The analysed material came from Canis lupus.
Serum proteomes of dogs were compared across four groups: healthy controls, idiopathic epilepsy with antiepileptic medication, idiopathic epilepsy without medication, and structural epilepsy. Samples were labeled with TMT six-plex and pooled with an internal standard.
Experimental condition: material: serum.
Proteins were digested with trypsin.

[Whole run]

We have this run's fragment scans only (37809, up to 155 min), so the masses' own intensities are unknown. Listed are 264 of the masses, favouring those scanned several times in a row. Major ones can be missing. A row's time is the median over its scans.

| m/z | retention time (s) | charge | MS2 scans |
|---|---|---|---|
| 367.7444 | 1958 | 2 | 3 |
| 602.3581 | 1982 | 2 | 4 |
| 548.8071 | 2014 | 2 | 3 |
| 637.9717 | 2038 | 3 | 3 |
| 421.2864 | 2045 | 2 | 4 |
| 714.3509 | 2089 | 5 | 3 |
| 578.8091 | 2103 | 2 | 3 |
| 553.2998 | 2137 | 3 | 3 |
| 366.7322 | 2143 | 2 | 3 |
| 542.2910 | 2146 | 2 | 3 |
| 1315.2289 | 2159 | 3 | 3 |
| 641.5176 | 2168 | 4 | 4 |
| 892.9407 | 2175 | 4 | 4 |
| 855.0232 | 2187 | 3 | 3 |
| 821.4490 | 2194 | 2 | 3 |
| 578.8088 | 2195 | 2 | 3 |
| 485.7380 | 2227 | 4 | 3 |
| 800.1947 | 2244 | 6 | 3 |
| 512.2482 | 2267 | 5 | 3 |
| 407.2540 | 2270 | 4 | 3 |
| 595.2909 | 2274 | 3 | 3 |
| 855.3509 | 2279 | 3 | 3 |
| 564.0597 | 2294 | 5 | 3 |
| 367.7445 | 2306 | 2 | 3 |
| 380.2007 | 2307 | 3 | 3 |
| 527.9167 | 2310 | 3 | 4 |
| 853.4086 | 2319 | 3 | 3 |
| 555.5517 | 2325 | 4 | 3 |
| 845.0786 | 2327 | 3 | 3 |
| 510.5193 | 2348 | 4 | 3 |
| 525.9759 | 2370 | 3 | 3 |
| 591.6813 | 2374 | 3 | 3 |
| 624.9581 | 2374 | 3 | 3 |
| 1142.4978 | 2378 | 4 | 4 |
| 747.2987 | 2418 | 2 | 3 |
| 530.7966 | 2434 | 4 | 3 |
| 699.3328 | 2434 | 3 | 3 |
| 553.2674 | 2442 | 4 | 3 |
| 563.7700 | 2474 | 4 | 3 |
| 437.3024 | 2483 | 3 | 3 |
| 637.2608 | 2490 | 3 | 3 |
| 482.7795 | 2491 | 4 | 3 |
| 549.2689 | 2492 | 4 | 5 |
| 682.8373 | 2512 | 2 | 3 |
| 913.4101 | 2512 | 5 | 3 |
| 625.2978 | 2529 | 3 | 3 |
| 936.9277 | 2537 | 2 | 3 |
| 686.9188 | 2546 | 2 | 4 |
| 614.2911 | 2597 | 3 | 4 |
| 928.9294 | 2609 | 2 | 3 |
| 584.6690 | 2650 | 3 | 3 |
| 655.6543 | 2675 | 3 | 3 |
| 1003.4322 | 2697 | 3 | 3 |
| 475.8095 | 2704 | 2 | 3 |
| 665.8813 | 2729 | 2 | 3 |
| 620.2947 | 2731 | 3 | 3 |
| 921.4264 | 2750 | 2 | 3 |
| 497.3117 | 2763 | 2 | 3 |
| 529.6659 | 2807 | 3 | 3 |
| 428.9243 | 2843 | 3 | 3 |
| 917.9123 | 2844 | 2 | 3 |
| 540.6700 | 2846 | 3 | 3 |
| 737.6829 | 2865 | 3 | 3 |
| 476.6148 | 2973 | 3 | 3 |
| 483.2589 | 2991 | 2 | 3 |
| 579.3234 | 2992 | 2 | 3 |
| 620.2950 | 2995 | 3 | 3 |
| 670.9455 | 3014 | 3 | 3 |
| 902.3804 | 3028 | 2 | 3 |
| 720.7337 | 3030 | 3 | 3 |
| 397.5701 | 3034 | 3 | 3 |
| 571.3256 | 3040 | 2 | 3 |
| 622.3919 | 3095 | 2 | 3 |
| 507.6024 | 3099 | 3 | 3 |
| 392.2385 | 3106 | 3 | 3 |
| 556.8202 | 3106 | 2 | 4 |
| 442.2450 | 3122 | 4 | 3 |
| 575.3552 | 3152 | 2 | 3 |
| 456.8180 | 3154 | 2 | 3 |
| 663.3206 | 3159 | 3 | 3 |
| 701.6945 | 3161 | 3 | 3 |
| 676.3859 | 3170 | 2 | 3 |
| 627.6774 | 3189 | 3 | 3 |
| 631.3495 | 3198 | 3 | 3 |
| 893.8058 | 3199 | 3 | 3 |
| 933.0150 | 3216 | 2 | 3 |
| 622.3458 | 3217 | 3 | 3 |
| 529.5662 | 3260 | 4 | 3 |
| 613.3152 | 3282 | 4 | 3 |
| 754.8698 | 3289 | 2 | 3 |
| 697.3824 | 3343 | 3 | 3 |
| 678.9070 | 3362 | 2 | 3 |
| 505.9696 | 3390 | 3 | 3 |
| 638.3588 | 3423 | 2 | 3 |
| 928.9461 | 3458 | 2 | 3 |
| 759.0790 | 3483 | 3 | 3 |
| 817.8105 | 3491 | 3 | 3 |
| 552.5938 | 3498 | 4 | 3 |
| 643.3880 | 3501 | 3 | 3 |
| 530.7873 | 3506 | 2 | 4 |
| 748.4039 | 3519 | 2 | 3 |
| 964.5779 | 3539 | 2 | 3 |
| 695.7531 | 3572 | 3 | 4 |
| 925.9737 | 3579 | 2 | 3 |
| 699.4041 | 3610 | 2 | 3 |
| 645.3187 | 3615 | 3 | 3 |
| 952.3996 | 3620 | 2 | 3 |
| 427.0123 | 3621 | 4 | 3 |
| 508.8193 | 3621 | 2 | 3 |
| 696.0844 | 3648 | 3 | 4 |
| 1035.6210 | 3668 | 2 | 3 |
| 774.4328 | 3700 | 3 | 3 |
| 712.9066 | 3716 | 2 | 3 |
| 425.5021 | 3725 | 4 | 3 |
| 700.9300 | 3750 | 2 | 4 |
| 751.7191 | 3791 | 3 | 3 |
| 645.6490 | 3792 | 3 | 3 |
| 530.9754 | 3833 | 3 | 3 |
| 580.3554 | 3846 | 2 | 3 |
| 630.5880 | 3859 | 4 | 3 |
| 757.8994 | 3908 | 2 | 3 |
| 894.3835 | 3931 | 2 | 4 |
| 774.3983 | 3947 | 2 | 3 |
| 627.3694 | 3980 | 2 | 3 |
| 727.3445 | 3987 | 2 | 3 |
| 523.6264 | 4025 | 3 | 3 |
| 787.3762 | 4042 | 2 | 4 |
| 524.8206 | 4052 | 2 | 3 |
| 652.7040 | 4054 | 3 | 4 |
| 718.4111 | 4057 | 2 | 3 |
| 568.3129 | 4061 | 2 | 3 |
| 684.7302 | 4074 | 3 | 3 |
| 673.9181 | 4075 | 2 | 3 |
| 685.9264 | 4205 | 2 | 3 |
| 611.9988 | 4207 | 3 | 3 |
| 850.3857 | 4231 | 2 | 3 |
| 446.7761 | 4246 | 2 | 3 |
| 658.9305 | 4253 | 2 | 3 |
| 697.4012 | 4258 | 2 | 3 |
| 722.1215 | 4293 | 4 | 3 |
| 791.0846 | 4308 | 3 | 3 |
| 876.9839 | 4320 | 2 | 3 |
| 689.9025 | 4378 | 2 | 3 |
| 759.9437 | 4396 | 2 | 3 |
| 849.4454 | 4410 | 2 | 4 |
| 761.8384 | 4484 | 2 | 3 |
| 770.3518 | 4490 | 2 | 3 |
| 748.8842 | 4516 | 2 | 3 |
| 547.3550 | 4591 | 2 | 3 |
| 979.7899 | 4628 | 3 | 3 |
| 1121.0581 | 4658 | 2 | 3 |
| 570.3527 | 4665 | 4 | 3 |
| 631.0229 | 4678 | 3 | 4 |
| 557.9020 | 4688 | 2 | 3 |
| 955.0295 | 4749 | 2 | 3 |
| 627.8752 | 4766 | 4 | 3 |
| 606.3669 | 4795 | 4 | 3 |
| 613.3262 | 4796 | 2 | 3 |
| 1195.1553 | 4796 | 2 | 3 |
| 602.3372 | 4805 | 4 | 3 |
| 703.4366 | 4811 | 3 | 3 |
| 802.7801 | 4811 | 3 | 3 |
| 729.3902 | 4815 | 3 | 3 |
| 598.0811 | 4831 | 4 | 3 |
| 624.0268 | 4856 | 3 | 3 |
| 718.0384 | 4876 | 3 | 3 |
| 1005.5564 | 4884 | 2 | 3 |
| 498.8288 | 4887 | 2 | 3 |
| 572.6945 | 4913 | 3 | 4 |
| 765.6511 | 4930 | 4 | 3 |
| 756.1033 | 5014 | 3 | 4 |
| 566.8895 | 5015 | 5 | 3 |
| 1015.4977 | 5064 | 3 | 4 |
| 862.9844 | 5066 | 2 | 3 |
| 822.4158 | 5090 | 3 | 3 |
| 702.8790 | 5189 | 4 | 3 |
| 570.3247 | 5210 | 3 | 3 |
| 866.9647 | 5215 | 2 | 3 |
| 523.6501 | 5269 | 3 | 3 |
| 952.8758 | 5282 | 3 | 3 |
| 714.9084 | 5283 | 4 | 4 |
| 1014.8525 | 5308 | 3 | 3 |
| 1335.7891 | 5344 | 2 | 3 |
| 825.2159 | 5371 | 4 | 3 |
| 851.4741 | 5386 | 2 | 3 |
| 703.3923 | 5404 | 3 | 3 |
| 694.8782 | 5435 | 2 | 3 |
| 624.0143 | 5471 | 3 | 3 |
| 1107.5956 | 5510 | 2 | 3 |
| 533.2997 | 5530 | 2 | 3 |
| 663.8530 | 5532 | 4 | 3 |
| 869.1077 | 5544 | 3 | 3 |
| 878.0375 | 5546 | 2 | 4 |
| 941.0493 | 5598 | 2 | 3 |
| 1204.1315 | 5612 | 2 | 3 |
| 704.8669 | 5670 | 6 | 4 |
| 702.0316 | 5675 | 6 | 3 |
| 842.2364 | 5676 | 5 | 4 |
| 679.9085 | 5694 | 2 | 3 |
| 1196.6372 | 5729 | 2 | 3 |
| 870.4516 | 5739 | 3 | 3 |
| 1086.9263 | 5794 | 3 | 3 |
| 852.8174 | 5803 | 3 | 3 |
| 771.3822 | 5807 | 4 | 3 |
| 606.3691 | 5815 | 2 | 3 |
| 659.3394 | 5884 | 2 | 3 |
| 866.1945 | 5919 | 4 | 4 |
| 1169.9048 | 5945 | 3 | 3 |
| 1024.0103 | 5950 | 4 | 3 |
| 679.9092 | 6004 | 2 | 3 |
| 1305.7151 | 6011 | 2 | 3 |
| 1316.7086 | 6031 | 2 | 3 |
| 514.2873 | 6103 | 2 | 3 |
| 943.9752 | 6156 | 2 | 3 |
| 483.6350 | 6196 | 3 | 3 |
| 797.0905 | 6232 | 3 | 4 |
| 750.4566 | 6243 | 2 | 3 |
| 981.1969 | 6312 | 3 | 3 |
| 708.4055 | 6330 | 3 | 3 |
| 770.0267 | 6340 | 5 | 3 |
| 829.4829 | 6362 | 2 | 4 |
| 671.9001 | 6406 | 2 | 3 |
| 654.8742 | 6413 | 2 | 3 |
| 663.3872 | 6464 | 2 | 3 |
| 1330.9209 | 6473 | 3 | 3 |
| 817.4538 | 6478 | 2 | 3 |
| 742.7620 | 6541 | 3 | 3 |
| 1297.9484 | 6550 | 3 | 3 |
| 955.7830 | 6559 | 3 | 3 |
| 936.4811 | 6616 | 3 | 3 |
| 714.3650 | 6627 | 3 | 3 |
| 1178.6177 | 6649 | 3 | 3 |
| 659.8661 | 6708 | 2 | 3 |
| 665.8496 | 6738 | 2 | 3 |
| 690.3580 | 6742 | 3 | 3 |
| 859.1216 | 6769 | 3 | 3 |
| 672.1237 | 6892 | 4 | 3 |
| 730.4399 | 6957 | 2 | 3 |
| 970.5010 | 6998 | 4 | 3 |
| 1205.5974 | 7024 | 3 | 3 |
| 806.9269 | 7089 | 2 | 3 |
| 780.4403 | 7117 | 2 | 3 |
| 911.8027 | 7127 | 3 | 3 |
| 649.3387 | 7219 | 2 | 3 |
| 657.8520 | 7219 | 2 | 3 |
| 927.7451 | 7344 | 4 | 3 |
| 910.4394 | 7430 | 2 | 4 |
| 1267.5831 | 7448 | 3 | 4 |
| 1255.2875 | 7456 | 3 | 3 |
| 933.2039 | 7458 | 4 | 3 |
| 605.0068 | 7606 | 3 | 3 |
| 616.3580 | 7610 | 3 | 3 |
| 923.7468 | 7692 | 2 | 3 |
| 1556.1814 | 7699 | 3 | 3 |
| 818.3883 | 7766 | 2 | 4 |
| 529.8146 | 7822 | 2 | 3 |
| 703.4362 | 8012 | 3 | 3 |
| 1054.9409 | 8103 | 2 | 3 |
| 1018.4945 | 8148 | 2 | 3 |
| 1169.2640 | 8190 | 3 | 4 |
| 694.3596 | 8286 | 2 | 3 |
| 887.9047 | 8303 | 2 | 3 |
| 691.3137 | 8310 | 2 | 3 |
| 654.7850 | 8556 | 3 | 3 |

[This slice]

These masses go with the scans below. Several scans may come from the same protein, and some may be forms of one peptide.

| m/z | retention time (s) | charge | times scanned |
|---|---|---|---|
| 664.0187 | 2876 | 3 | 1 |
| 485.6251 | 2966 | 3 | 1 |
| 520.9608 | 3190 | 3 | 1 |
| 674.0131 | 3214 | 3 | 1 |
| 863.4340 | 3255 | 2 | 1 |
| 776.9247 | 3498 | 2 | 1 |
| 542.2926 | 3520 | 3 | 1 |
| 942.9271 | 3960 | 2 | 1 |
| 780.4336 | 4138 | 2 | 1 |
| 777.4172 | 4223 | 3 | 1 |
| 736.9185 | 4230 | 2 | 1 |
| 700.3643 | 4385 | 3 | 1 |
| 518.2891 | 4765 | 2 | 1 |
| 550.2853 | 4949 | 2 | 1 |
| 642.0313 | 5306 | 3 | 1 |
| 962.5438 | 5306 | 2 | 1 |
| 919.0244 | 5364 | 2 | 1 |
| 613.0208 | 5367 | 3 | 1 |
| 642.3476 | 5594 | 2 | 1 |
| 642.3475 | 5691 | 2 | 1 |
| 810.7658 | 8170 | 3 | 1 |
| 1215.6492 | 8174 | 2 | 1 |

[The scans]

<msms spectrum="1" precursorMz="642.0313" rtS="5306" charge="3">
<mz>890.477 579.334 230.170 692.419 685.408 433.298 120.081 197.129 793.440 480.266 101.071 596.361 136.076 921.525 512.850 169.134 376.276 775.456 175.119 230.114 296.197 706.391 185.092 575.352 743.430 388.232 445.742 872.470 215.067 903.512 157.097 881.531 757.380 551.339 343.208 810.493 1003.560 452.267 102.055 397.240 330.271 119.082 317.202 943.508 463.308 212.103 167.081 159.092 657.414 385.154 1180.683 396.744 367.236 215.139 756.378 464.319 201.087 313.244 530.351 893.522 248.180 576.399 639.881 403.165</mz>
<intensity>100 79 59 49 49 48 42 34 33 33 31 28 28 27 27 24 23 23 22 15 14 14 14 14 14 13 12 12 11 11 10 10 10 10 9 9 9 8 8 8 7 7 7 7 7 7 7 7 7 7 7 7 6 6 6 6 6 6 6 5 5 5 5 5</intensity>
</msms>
Putative peptide: [+229.1629]-SYVLTQLPSMSVTLR 99%
Protein: Ig-like domain-containing protein (A0A8C0P5N2)
Peak annotations:
imm Q: 101.071
imm Y: 136.076
y1+: 175.119
tag ion: 230.170
b1+: 317.202
int PSMS: 403.165
y8++: 445.742
a2+: 452.267
b2+: 480.266
a3+: 551.339
y5+: 575.352
b3+: 579.334
b4+: 692.419
y6+: 706.391
b5-H2O+: 775.456
y8-H2O+: 872.470
y8+: 890.477
b6-H2O+: 903.512
b6+: 921.525
y9+: 1003.560

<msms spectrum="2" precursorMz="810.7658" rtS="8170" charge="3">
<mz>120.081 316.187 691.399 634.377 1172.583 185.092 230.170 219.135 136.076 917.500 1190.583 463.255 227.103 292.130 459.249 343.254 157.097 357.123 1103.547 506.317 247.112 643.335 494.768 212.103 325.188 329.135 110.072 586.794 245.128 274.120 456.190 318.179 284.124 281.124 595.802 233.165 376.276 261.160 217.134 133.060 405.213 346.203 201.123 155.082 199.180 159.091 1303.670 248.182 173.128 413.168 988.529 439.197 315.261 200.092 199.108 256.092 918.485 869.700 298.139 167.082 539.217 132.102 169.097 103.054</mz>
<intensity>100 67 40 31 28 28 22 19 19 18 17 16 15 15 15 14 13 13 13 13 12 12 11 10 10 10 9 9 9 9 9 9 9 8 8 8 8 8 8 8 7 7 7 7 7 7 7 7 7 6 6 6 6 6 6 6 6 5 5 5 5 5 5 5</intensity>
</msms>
Putative peptide: [+229.1629]-IYQGPEADSIFSGFLIFPSL 99%
Protein: Complement C1q subcomponent subunit A (C1QA, J9P4B4)
Peak annotations:
imm F: 120.081
y1+: 132.102
imm Y: 136.076
int GP: 155.082
int PS-CO: 157.097
int PS-H2O: 167.082
int PS: 185.092
int PE-CO: 199.108
y2-H2O+: 201.123
int FP-CO: 217.134
y2+: 219.135
int PE: 227.103
tag ion: 230.170
int IF-CO: 233.165
int FP: 245.128
int IF: 261.160
int GPE: 284.124
int YQ: 292.130
int PEA: 298.139
a1+: 315.261
y3+: 316.187
int GFL: 318.179
b1+: 343.254
int IFSG: 405.213
int PEAD: 413.168
int FSGF: 439.197
y4+: 463.255
b2+: 506.317
b3+: 634.377
b4+: 691.399
b6+: 917.500
b7+: 988.529
b8+: 1103.547
b9-H2O+: 1172.583
b9+: 1190.583
b10+: 1303.670

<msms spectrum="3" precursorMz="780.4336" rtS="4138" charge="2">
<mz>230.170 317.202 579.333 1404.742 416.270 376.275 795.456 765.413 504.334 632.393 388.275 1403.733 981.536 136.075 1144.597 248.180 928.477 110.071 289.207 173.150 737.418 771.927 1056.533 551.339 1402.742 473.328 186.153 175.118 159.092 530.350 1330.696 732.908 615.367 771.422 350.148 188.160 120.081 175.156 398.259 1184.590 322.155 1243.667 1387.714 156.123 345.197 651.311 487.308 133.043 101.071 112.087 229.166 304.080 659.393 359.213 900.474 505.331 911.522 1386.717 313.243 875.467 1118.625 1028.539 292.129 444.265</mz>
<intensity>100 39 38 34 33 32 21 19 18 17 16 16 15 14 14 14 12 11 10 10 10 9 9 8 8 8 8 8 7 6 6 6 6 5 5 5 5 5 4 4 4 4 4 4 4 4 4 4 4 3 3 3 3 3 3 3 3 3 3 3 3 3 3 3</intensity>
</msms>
Putative peptide: [+229.1629]-SVYWYQQK[+229.1629] 99%
Protein: a variant or close relative of Ig-like domain-containing protein (A0A8C0P5N2)
Peak annotations:
imm Q: 101.071
imm Y: 136.075
imm W: 159.092
tag ion: 230.170
a1+: 289.207
int YQ: 292.129
b1+: 317.202
int YW-CO: 322.155
int YW: 350.148
y1+: 376.275
a2+: 388.275
b2-H2O+: 398.259
b2+: 416.270
y2-NH3+: 487.308
y2+: 504.334
a3+: 551.339
b3+: 579.333
y3-NH3+: 615.367
y3+: 632.393
a4+: 737.418
b4+: 765.413
prec-H2O++: 771.422
prec-NH3++: 771.927
y4+: 795.456
b5+: 928.477
y5+: 981.536
a6+: 1028.539
b6+: 1056.533
y6+: 1144.597
b7+: 1184.590
y7+: 1243.667

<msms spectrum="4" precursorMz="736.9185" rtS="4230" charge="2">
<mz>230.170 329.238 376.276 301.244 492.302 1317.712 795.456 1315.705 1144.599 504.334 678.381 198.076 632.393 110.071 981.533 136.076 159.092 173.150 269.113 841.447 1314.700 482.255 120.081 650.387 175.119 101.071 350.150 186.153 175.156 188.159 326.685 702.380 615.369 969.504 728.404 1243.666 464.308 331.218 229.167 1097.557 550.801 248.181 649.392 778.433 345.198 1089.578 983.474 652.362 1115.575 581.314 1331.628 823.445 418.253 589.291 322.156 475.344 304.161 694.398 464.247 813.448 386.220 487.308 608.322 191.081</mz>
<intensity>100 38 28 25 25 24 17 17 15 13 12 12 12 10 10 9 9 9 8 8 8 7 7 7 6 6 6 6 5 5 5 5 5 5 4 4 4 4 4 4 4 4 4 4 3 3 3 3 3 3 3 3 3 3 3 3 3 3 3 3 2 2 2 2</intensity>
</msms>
Against scan 3, the neutral mass is about 87.03 Da lighter. Recurring here: scan 3's y1+, y2+, y3+, y4+, y5+ and y6+. Shifted by that mass: that scan's b2+ to 329.238 (b1+ here), b3+ to 492.302 (b2+ here), b4+ to 678.381 (b3+ here), b5+ to 841.447 (b4+ here), b6+ to 969.504 (b5+ here).
Putative peptide: [+229.1629]-VYWYQQK[+229.1629] 99%
Protein: Ig-like domain-containing protein (A0A8C0P5N2)
Peak annotations:
imm Q: 101.071
imm Y: 136.076
imm W: 159.092
tag ion: 230.170
a1+: 301.244
int YW-CO: 322.156
b1+: 329.238
int YW: 350.150
y1+: 376.276
a2+: 464.308
y2-NH3+: 487.308
b2+: 492.302
y2+: 504.334
y3-NH3+: 615.369
y3+: 632.393
a3+: 650.387
b3+: 678.381
prec-NH3++: 728.404
y4-NH3+: 778.433
y4+: 795.456
a4+: 813.448
b4+: 841.447
b5+: 969.504
y5+: 981.533
b6+: 1097.557
y6+: 1144.599

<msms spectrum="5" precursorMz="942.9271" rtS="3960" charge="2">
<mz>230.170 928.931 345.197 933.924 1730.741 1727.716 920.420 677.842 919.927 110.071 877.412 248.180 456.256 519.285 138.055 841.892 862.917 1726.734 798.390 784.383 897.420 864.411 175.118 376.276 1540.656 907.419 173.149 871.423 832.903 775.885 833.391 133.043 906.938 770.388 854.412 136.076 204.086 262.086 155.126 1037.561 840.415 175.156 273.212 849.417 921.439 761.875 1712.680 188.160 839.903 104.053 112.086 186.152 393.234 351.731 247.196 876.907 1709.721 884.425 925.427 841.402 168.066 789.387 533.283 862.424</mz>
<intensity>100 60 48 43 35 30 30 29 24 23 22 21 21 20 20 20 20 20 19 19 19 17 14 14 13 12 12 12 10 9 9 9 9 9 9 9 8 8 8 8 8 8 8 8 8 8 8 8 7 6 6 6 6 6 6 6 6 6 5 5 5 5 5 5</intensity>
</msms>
Putative peptide: no confident match

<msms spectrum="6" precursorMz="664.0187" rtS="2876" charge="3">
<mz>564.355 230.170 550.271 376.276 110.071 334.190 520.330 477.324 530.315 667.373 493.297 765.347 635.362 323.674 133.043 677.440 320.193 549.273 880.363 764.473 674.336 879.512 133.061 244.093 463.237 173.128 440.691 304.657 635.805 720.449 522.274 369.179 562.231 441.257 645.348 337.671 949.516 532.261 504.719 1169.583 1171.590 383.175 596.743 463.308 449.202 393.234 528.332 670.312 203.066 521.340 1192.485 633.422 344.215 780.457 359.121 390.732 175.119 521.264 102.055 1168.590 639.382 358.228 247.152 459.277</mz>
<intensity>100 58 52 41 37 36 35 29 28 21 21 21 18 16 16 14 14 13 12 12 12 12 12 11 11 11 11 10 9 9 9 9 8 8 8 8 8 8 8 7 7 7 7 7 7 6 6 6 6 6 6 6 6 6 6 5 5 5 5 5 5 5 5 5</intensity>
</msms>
Putative peptide: [+229.1629]-QTAHITC[+57.0215]GGDSIGSK[+229.1629] 99%
Protein: Ig-like domain-containing protein (A0A8C0P5N2)
Peak annotations:
imm H: 110.071
imm C(cam): 133.043
tag ion: 230.170
b4++: 334.190
b1+: 358.228
y1+: 376.276
b5++: 390.732
b6++: 441.257
b2+: 459.277
y2+: 463.308
y3+: 520.330
b3+: 530.315
b10++: 635.805
a4+: 639.382
b4+: 667.373
b11-H2O++: 670.312
y5+: 720.449
b5+: 780.457
y8+: 949.516

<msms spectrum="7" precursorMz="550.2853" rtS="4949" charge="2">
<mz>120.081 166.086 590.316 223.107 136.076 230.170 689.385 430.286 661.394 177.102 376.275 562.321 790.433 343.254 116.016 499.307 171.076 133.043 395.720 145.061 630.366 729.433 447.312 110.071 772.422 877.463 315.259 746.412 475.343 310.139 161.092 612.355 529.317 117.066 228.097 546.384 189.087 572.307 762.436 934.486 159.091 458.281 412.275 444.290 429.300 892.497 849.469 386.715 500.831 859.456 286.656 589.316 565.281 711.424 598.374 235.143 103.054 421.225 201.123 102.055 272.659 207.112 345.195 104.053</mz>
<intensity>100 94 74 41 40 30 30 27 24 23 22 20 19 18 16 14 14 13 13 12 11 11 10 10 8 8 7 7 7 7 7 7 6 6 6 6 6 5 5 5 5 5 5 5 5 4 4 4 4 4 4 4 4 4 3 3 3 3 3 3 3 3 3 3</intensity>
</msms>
Putative peptide: [+229.1629]-LSC[+57.0215]VTSGF 99%
Protein: Ig-like domain-containing protein (A0A8C0S8V7)
Peak annotations:
int SG-CO: 117.066
imm F: 120.081
imm C(cam): 133.043
int SG: 145.061
int TS-CO: 161.092
y1+: 166.086
int TS-H2O: 171.076
int TS: 189.087
int VT: 201.123
y2+: 223.107
tag ion: 230.170
y3+: 310.139
a1+: 315.259
b1+: 343.254
b2-H2O+: 412.275
b2+: 430.286
a3+: 562.321
b3-H2O+: 572.307
b3+: 590.316
a4+: 661.394
b4+: 689.385
a5+: 762.436
b5-H2O+: 772.422
b5+: 790.433
a6+: 849.469
b6-H2O+: 859.456
b6+: 877.463
b7+: 934.486

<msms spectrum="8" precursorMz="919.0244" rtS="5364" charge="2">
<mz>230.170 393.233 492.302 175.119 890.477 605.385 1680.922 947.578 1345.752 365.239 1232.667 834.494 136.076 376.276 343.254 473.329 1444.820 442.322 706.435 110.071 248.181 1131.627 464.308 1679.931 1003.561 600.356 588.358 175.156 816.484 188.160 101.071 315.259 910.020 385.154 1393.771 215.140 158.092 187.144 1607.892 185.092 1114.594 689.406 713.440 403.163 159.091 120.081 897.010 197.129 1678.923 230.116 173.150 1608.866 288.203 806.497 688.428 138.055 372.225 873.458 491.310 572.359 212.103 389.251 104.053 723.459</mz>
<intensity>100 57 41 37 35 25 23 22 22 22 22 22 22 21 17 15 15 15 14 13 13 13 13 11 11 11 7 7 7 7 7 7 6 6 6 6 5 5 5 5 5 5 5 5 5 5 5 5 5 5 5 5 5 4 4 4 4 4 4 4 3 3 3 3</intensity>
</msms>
Against scan 1, the neutral mass is about 87.04 Da lighter. The peaks in common include that scan's y1+, y8+ and y9+. Shifted by that mass: that scan's b2+ to 393.233 (b1+ here), b3+ to 492.302 (b2+ here), b4+ to 605.385 (b3+ here), b6+ to 834.494 (b5+ here).
Putative peptide: [+229.1629]-YVLTQLPSMSVTLR 99%
Protein: Ig-like domain-containing protein (A0A8C0P5N2)
Peak annotations:
imm Q: 101.071
imm M: 104.053
imm Y: 136.076
y1-NH3+: 158.092
y1+: 175.119
int PS: 185.092
int LT-CO: 187.144
int LT-H2O: 197.129
int TQ-H2O: 212.103
int LT: 215.140
int TQ: 230.116
tag ion: 230.170
y2+: 288.203
a1+: 365.239
y3-NH3+: 372.225
y3+: 389.251
b1+: 393.233
int PSMS: 403.163
a2+: 464.308
b2+: 492.302
b3+: 605.385
b4-H2O+: 688.428
b4+: 706.435
a5+: 806.497
b5-H2O+: 816.484
b5+: 834.494
y8-NH3+: 873.458
y8+: 890.477
prec-H2O++: 910.020
b6+: 947.578
y9+: 1003.561
y10-NH3+: 1114.594
y10+: 1131.627
y11+: 1232.667
y12+: 1345.752
y13+: 1444.820

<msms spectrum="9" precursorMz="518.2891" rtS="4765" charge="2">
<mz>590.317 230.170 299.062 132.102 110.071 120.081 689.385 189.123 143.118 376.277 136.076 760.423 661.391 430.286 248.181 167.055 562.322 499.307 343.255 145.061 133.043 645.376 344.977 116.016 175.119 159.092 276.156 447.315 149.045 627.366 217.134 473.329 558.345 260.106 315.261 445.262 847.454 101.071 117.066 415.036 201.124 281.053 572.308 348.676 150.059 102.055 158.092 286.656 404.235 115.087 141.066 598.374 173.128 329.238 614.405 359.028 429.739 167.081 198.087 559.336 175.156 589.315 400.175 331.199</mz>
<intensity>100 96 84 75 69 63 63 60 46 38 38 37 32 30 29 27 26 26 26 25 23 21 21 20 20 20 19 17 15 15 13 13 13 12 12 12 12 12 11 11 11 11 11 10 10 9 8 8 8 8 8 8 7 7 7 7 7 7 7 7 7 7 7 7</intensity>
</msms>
Putative peptide: [+229.1629]-LSC[+57.0215]VASGL 50%; else [+229.1629]-LSC[+57.0215]VASGI 50%
These differ only by I and L, which have the same mass.
Protein: Ig heavy chain V region GOM (P01784)
Peak annotations, taking the likeliest candidate:
y1+: 132.102
imm C(cam): 133.043
y2+: 189.123
tag ion: 230.170
y3+: 276.156
a1+: 315.261
b1+: 343.255
b2+: 430.286
a3+: 562.322
b3-H2O+: 572.308
b3+: 590.317
a4+: 661.391
b4+: 689.385
b5+: 760.423
b6+: 847.454

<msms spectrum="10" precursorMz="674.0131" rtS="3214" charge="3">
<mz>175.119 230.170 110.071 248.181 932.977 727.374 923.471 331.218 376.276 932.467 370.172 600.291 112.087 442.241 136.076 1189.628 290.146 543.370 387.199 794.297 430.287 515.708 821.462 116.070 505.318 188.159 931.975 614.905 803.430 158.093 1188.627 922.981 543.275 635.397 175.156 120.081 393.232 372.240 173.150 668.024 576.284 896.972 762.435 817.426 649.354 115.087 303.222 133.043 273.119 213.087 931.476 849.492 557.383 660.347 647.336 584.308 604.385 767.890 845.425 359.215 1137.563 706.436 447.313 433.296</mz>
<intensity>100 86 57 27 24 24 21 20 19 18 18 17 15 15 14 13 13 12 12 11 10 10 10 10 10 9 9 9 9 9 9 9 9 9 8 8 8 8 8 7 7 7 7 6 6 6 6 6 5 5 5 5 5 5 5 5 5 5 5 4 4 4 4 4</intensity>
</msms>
Putative peptide: [+229.1629]-TVIYDNSN[+0.9840]RPSGVPDR 98%
Protein: Ig-like domain-containing protein (A0A8P0TTS9)
Peak annotations:
imm R-NH3: 112.087
imm Y: 136.076
y1-NH3+: 158.093
y1+: 175.119
int PD: 213.087
tag ion: 230.170
y2-NH3+: 273.119
y2+: 290.146
a1+: 303.222
b1+: 331.218
y3-NH3+: 370.172
y3+: 387.199
b2+: 430.287
y8++: 442.241
y10++: 543.275
b3+: 543.370
y11++: 600.291
b9++: 647.336
b4+: 706.436
y7+: 727.374
b12++: 767.890
b13++: 817.426
b5+: 821.462
b15++: 923.471
b8+: 1137.563

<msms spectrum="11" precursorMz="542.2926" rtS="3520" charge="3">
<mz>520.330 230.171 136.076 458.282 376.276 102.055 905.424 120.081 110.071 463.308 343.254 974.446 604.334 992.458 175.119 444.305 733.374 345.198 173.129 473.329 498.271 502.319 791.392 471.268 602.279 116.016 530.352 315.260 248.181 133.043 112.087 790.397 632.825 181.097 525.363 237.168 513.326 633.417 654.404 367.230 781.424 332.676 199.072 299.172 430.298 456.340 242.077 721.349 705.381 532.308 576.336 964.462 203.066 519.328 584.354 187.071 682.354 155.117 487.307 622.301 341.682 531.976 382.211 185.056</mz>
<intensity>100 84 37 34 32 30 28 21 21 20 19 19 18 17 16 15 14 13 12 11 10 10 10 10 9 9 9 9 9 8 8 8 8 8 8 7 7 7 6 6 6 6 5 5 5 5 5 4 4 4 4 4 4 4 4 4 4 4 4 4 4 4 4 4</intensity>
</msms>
Putative peptide: [+229.1629]-ITC[+57.0215]EGDSIGSK[+229.1629] 99%
Protein: Ig-like domain-containing protein (A0A8C0P5N2)
Peak annotations:
imm E: 102.055
imm C(cam): 133.043
tag ion: 230.171
a1+: 315.260
b1+: 343.254
y1+: 376.276
b2+: 444.305
y2+: 463.308
y3-H2O+: 502.319
y3+: 520.330
a3+: 576.336
b3+: 604.334
y4+: 633.417
a4+: 705.381
b4+: 733.374
b5+: 790.397
b6+: 905.424
a7+: 964.462
b7-H2O+: 974.446
b7+: 992.458

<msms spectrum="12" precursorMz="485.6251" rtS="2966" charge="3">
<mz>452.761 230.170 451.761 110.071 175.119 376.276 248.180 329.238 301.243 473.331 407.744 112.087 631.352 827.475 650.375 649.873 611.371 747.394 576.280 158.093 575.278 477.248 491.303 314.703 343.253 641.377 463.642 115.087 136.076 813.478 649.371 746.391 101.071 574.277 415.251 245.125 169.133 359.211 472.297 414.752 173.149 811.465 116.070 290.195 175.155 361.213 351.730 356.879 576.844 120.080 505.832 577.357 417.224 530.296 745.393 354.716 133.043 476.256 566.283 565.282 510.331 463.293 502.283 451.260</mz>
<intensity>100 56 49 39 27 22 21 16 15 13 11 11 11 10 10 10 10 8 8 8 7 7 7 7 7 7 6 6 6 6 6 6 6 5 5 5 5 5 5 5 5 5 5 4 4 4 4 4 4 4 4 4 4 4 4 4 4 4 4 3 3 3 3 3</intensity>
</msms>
Putative peptide: [+229.1629]-LERPVTLNQR 99%
Protein: Hepatocyte growth factor-like protein (MST1, A0A8C0T252)
Peak annotations:
imm Q: 101.071
imm R-NH3: 112.087
y1-NH3+: 158.093
y1+: 175.119
tag ion: 230.170
b3++: 314.703
b1+: 343.253
b4-NH3++: 354.716
y3+: 417.224
b6++: 463.293
b2+: 472.297
y4+: 530.296
b8++: 576.844
b3-NH3+: 611.371
y5+: 631.352
y7+: 827.475

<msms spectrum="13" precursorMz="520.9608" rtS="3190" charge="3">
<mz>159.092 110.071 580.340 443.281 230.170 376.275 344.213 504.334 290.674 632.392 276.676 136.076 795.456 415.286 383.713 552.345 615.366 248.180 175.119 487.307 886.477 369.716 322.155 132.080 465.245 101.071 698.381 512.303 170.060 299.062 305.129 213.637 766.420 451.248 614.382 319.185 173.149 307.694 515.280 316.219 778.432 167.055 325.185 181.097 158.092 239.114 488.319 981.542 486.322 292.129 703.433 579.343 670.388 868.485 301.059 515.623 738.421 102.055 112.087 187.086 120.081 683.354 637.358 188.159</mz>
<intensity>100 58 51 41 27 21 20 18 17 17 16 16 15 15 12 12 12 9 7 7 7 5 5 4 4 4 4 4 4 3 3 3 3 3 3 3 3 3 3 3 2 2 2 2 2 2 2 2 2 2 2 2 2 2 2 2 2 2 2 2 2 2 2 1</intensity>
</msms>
Putative peptide: [+229.1629]-SVYWYQQK[+229.1629] at M+1 99%
Protein: a variant or close relative of Ig-like domain-containing protein (A0A8C0P5N2)
Peak annotations:
imm Q: 101.071
imm Y: 136.076
imm W: 159.092
tag ion: 230.170
y1+: 376.275
y2-H2O+: 486.322
y2-NH3+: 487.307
y2+: 504.334
y3-H2O+: 614.382
y3-NH3+: 615.366
y3+: 632.392
y4-NH3+: 778.432
y4+: 795.456
y5+: 981.542

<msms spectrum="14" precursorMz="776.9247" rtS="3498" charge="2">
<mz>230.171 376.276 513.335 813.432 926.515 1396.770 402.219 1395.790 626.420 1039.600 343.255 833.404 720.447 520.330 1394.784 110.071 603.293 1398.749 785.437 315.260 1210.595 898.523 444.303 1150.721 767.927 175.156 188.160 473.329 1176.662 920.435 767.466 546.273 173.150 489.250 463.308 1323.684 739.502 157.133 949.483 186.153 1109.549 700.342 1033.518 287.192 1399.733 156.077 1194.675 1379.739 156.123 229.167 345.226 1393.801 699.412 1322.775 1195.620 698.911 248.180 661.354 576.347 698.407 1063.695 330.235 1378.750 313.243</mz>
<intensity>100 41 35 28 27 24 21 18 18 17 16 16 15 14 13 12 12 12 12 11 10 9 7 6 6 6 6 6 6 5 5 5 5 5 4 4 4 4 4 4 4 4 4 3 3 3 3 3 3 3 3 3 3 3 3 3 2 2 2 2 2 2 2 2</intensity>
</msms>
Compared with scan 6, this peptide measures about 437.20 Da lighter. The peaks in common include scan 6's y1+, y2+, y3+ and y5+. Shifted by that mass: scan 6's b5+ to 343.255 (b1+ here).
Putative peptide: [+229.1629]-ITC[+57.0215]GGDSIGSK[+229.1629] 80%; else [+229.1629]-LTC[+57.0215]GGDSIGSK[+229.1629] 20%
These differ only by I and L, which have the same mass.
Protein: Ig-like domain-containing protein (A0A8C0P5N2)
Peak annotations, taking the likeliest candidate:
tag ion: 230.171
a1+: 315.260
b1+: 343.255
y1+: 376.276
b2+: 444.303
y2+: 463.308
y3+: 520.330
y9-H2O++: 546.273
b4+: 661.354
y5+: 720.447
b6+: 833.404
b7+: 920.435
b8+: 1033.518
y9+: 1109.549
y10+: 1210.595
Likely co-fragmented peptide: [+229.1629]-GDSGGPLIIHK[+229.1629] (2+, m/z 776.47): b2+ 402.219, b3+ 489.250, y2+ 513.335, b5+ 603.293, y3+ 626.420, b6+ 700.342, y4+ 739.502, b7+ 813.432, b8+ 926.515, b9+ 1039.600, y9+ 1150.721, b10+ 1176.662

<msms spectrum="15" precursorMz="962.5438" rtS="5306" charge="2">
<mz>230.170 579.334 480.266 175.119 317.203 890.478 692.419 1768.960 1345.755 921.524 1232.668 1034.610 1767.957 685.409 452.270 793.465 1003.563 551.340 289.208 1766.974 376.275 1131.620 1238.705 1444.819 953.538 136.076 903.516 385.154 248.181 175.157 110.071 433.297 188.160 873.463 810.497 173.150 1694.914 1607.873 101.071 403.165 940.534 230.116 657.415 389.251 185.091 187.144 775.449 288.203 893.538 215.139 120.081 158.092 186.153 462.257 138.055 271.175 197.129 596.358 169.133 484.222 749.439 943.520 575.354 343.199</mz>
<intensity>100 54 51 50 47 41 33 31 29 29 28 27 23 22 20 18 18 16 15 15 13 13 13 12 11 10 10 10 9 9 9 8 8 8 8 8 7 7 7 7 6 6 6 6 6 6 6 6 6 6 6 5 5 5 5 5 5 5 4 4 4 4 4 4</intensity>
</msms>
The same neutral mass as scan 1, at another charge and at about the same time. Recurring here: scan 1's b2+, b3+, b4+, b6+, y1+, y5+, y8+ and y9+.
Putative peptide: [+229.1629]-SYVLTQLPSMSVTLR 99%
Protein: Ig-like domain-containing protein (A0A8C0P5N2)
Peak annotations:
imm Q: 101.071
imm Y: 136.076
y1-NH3+: 158.092
y1+: 175.119
int PS: 185.091
int LT-CO: 187.144
int LT-H2O: 197.129
int LT: 215.139
int TQ: 230.116
tag ion: 230.170
y2-NH3+: 271.175
y2+: 288.203
a1+: 289.208
b1+: 317.203
int LTQ: 343.199
y3+: 389.251
int PSMS: 403.165
a2+: 452.270
b2-H2O+: 462.257
b2+: 480.266
a3+: 551.340
y5+: 575.354
b3+: 579.334
b4+: 692.419
b5-H2O+: 775.449
b5+: 793.465
y8+: 890.478
b6-H2O+: 903.516
b6+: 921.524
prec-H2O++: 953.538
y9+: 1003.563
b7+: 1034.610
y10+: 1131.620
y11+: 1232.668
y12+: 1345.755
y13+: 1444.819
y14+: 1607.873

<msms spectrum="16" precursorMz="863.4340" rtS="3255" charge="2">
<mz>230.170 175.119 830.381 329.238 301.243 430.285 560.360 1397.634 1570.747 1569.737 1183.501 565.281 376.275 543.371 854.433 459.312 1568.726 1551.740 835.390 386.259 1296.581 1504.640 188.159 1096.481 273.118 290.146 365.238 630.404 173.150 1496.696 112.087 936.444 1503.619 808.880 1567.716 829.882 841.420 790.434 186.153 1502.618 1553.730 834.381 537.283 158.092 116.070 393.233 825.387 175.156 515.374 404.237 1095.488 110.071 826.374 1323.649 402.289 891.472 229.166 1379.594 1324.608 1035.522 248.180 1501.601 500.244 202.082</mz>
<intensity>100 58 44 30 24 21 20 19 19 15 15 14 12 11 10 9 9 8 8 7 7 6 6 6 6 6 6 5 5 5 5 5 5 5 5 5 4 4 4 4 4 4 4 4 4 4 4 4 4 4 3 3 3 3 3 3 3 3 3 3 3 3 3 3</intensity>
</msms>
Putative peptide: [+229.1629]-VTISC[+57.0215]TGSSSNIDR 99%
Protein: Ig-like domain-containing protein (A0A8P0TTS9)
Peak annotations:
imm R-NH3: 112.087
y1-NH3+: 158.092
y1+: 175.119
int SN: 202.082
tag ion: 230.170
y2-NH3+: 273.118
y2+: 290.146
a1+: 301.243
b1+: 329.238
a2+: 402.289
b2+: 430.285
y4-NH3+: 500.244
a3+: 515.374
b3+: 543.371
b4+: 630.404
b5+: 790.434
y8+: 835.390
prec-H2O++: 854.433
b6+: 891.472
y9+: 936.444
b8+: 1035.522
y10+: 1096.481
y11+: 1183.501
y12+: 1296.581
b11+: 1323.649
y13+: 1397.634
b13+: 1551.740

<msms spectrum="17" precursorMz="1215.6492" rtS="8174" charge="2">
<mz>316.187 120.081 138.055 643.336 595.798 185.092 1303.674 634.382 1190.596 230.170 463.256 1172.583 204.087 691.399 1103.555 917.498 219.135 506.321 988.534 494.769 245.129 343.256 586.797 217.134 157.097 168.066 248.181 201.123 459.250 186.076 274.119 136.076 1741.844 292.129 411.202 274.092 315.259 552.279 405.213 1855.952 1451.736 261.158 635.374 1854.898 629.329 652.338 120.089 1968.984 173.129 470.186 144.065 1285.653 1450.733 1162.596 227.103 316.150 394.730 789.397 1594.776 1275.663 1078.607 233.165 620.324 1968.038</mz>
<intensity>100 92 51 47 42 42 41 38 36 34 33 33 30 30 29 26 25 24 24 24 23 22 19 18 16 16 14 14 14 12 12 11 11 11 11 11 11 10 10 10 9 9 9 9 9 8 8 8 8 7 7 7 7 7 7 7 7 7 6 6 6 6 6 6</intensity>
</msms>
Same neutral mass as scan 2, at another charge and at about the same time. Shared peaks include that scan's b6+, b7+, b8+, b9+, b10+, y2+, y3+ and y4+.
Putative peptide: [+229.1629]-IYQGPEADSIFSGFLIFPSL 99%
Protein: Complement C1q subcomponent subunit A (C1QA, J9P4B4)
Peak annotations:
imm F: 120.081
imm Y: 136.076
int PS-CO: 157.097
int PS: 185.092
y2-H2O+: 201.123
int FP-CO: 217.134
y2+: 219.135
int PE: 227.103
tag ion: 230.170
int IF-CO: 233.165
int FP: 245.129
int IF: 261.158
int YQ: 292.129
a1+: 315.259
int DSI: 316.150
y3+: 316.187
b1+: 343.256
int IFSG: 405.213
y4+: 463.256
b2+: 506.321
b3+: 634.382
b4+: 691.399
b6+: 917.498
b7+: 988.534
b8+: 1103.555
a9+: 1162.596
b9-H2O+: 1172.583
b9+: 1190.596
b10-H2O+: 1285.653
b10+: 1303.674
b11+: 1450.733
b11+ 13C: 1451.736
b13+: 1594.776
b14+: 1741.844
b16+: 1968.038

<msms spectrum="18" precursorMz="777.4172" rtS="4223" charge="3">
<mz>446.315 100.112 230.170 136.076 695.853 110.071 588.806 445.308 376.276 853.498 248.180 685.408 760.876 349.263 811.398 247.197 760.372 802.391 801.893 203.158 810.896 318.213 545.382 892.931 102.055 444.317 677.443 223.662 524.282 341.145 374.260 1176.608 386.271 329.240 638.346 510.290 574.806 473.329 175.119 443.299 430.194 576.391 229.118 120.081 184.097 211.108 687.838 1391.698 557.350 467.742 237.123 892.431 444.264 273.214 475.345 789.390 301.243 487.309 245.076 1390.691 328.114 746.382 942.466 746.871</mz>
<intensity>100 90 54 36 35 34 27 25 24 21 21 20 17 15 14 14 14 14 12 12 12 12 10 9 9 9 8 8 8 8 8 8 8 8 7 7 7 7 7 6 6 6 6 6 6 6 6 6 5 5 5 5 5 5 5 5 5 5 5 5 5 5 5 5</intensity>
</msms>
Putative peptide: none found

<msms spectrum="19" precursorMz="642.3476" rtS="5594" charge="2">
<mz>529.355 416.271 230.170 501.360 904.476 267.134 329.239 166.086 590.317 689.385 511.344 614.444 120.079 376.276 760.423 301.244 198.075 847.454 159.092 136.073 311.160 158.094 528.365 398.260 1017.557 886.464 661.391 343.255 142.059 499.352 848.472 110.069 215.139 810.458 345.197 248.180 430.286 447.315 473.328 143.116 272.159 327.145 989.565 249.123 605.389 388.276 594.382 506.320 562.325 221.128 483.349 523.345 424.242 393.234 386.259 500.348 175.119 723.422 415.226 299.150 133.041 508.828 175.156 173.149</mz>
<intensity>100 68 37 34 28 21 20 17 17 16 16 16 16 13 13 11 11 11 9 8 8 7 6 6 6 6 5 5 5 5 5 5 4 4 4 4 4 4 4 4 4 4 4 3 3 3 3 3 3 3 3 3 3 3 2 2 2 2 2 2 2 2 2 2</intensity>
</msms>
Putative peptide: [+229.1629]-LSC[+57.0215]VASGLTF 50%; else [+229.1629]-LSC[+57.0215]VASGITF 50%
These differ only by I and L, which have the same mass.
Protein: Ig heavy chain V region GOM (P01784)
Peak annotations, taking the likeliest candidate:
imm F: 120.079
y1+: 166.086
tag ion: 230.170
y2-H2O+: 249.123
y2+: 267.134
int GLT: 272.159
b1+: 343.255
b2+: 430.286
a3+: 562.325
b3+: 590.317
a4+: 661.391
b4+: 689.385
b5+: 760.423
b6+: 847.454
b7-H2O+: 886.464
b7+: 904.476
a8+: 989.565
b8+: 1017.557

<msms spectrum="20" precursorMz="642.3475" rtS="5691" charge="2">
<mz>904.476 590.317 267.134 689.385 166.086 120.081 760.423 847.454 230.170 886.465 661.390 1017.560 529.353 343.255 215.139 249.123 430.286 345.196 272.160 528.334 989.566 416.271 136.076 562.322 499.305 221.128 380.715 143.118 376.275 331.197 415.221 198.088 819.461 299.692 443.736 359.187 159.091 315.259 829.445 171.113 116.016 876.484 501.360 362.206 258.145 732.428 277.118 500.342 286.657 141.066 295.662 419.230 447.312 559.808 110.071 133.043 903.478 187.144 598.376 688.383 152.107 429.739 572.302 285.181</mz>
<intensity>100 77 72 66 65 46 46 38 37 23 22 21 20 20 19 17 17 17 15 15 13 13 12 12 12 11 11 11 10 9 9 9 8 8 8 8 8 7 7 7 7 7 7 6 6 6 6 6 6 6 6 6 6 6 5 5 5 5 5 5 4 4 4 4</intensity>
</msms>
Putative peptide: [+229.1629]-LSC[+57.0215]VASGLTF 50%; else [+229.1629]-LSC[+57.0215]VASGITF 50%
These differ only by I and L, which have the same mass.
Protein: Ig heavy chain V region GOM (P01784)
Peak annotations, taking the likeliest candidate:
imm F: 120.081
imm C(cam): 133.043
int VA-CO: 143.118
y1+: 166.086
int VA: 171.113
int LT-CO: 187.144
int LT: 215.139
tag ion: 230.170
y2-H2O+: 249.123
int VAS: 258.145
y2+: 267.134
int GLT: 272.160
a1+: 315.259
b1+: 343.255
y3-H2O+: 362.206
y4-H2O+: 419.230
b2+: 430.286
a3+: 562.322
b3-H2O+: 572.302
b3+: 590.317
a4+: 661.390
b4+: 689.385
a5+: 732.428
b5+: 760.423
a6+: 819.461
b6-H2O+: 829.445
b6+: 847.454
a7+: 876.484
b7-H2O+: 886.465
b7+: 904.476
a8+: 989.566
b8+: 1017.560

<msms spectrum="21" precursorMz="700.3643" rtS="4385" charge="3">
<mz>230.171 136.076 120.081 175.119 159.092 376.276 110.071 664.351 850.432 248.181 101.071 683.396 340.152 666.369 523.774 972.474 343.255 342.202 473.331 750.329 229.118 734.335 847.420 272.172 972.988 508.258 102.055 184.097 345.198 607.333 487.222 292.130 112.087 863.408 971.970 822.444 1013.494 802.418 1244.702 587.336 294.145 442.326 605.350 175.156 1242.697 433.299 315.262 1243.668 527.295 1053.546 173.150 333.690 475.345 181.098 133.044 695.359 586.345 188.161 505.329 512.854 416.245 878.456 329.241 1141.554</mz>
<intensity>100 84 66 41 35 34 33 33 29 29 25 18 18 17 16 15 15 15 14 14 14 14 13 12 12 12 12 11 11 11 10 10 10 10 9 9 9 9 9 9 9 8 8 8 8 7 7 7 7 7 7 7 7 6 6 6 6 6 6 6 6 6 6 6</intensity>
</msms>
Putative peptide: [+229.1629]-DYVGWYQQFPGTRPR 75%; else another sequence or form 25%
Peak annotations:
imm Q: 101.071
imm R-NH3: 112.087
imm F: 120.081
imm Y: 136.076
imm W: 159.092
y1+: 175.119
tag ion: 230.171
y2+: 272.172
int YQ: 292.130
y6-NH3++: 333.690
y6++: 342.202
b1+: 345.198
b2+: 508.258
y5+: 586.345
b3+: 607.333
b4+: 664.351
y6-NH3+: 666.369
y6+: 683.396
b5+: 850.432
b6+: 1013.494
b7+: 1141.554

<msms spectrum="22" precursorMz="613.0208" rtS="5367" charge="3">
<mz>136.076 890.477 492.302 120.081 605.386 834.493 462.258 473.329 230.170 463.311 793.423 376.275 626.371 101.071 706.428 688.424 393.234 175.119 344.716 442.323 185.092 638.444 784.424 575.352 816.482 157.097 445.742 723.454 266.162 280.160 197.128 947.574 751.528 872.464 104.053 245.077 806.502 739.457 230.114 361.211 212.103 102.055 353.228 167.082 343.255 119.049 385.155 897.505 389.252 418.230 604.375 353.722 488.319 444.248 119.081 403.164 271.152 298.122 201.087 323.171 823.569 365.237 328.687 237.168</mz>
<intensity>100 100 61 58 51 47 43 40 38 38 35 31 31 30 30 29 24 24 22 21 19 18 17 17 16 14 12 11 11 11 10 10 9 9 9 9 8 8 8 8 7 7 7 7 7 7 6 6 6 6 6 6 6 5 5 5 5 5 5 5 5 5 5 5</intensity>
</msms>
Same neutral mass as scan 8, at another charge and at about the same time. The peaks in common include scan 8's b2+, b3+, b4+, b5+, b6+, y1+, y3+ and y8+.
Putative peptide: [+229.1629]-YVLTQLPSMSVTLR 99%
Protein: Ig-like domain-containing protein (A0A8C0P5N2)
Peak annotations:
imm Q: 101.071
imm M: 104.053
imm Y: 136.076
int PS-CO: 157.097
int PS-H2O: 167.082
y1+: 175.119
int PS: 185.092
int TQ-H2O: 212.103
int TQ: 230.114
tag ion: 230.170
a1+: 365.237
y3+: 389.252
b1+: 393.234
int PSMS: 403.164
y8++: 445.742
y4+: 488.319
b2+: 492.302
y5+: 575.352
b3+: 605.386
b4-H2O+: 688.424
b4+: 706.428
y7+: 793.423
a5+: 806.502
b5-H2O+: 816.482
b5+: 834.493
y8-H2O+: 872.464
y8+: 890.477
b6+: 947.574

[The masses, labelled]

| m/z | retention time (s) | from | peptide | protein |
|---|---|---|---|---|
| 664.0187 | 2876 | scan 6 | [+229.1629]-QTAHITC[+57.0215]GGDSIGSK[+229.1629] | Ig-like domain-containing protein (A0A8C0P5N2) |
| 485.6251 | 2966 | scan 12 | [+229.1629]-LERPVTLNQR | MST1 |
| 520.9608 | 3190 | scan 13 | [+229.1629]-SVYWYQQK[+229.1629] at M+1 | a variant or close relative of Ig-like domain-containing protein (A0A8C0P5N2) |
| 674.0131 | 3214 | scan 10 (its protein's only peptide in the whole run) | [+229.1629]-TVIYDNSN[+0.9840]RPSGVPDR | Ig-like domain-containing protein (A0A8P0TTS9) (rests on one peptide) |
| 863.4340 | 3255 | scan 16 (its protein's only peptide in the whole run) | [+229.1629]-VTISC[+57.0215]TGSSSNIDR | Ig-like domain-containing protein (A0A8P0TTS9) (rests on one peptide) |
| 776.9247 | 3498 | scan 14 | [+229.1629]-ITC[+57.0215]GGDSIGSK[+229.1629] (I or L uncertain) | Ig-like domain-containing protein (A0A8C0P5N2) |
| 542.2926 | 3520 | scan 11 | [+229.1629]-ITC[+57.0215]EGDSIGSK[+229.1629] | Ig-like domain-containing protein (A0A8C0P5N2) |
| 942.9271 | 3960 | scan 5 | unassigned | - |
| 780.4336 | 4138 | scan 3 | [+229.1629]-SVYWYQQK[+229.1629] | a variant or close relative of Ig-like domain-containing protein (A0A8C0P5N2) |
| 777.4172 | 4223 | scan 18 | unassigned | - |
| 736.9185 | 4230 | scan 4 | [+229.1629]-VYWYQQK[+229.1629] | Ig-like domain-containing protein (A0A8C0P5N2) |
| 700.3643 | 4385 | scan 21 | [+229.1629]-DYVGWYQQFPGTRPR (uncertain) | - |
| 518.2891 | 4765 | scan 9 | [+229.1629]-LSC[+57.0215]VASGL (I or L uncertain) | Ig heavy chain V region GOM (P01784) |
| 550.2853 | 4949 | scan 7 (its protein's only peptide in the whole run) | [+229.1629]-LSC[+57.0215]VTSGF | Ig-like domain-containing protein (A0A8C0S8V7) (rests on one peptide) |
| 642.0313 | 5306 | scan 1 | [+229.1629]-SYVLTQLPSMSVTLR | Ig-like domain-containing protein (A0A8C0P5N2) |
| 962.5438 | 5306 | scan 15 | [+229.1629]-SYVLTQLPSMSVTLR | Ig-like domain-containing protein (A0A8C0P5N2) |
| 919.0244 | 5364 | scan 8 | [+229.1629]-YVLTQLPSMSVTLR | Ig-like domain-containing protein (A0A8C0P5N2) |
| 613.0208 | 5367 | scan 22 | [+229.1629]-YVLTQLPSMSVTLR | Ig-like domain-containing protein (A0A8C0P5N2) |
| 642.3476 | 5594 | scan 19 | [+229.1629]-LSC[+57.0215]VASGLTF (I or L uncertain) | Ig heavy chain V region GOM (P01784) |
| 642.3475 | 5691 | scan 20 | [+229.1629]-LSC[+57.0215]VASGLTF (I or L uncertain) | Ig heavy chain V region GOM (P01784) |
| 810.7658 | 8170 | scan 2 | [+229.1629]-IYQGPEADSIFSGFLIFPSL | C1QA |
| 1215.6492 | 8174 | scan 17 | [+229.1629]-IYQGPEADSIFSGFLIFPSL | C1QA |

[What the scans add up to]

- Scans 1, 3, 4, 6, 8, 11, 13, 14, 15 and 22: 7 peptides of Ig-like domain-containing protein (A0A8C0P5N2) or of its close relatives.
- Scans 9, 19 and 20: 2 peptides of Ig heavy chain V region GOM (P01784). These scans cover residues 20-29 of its 114 residues.
- Scans 10 and 16: 2 peptides of Ig-like domain-containing protein (A0A8P0TTS9). These scans cover residues 41-54 and 70-85 of its 141 residues.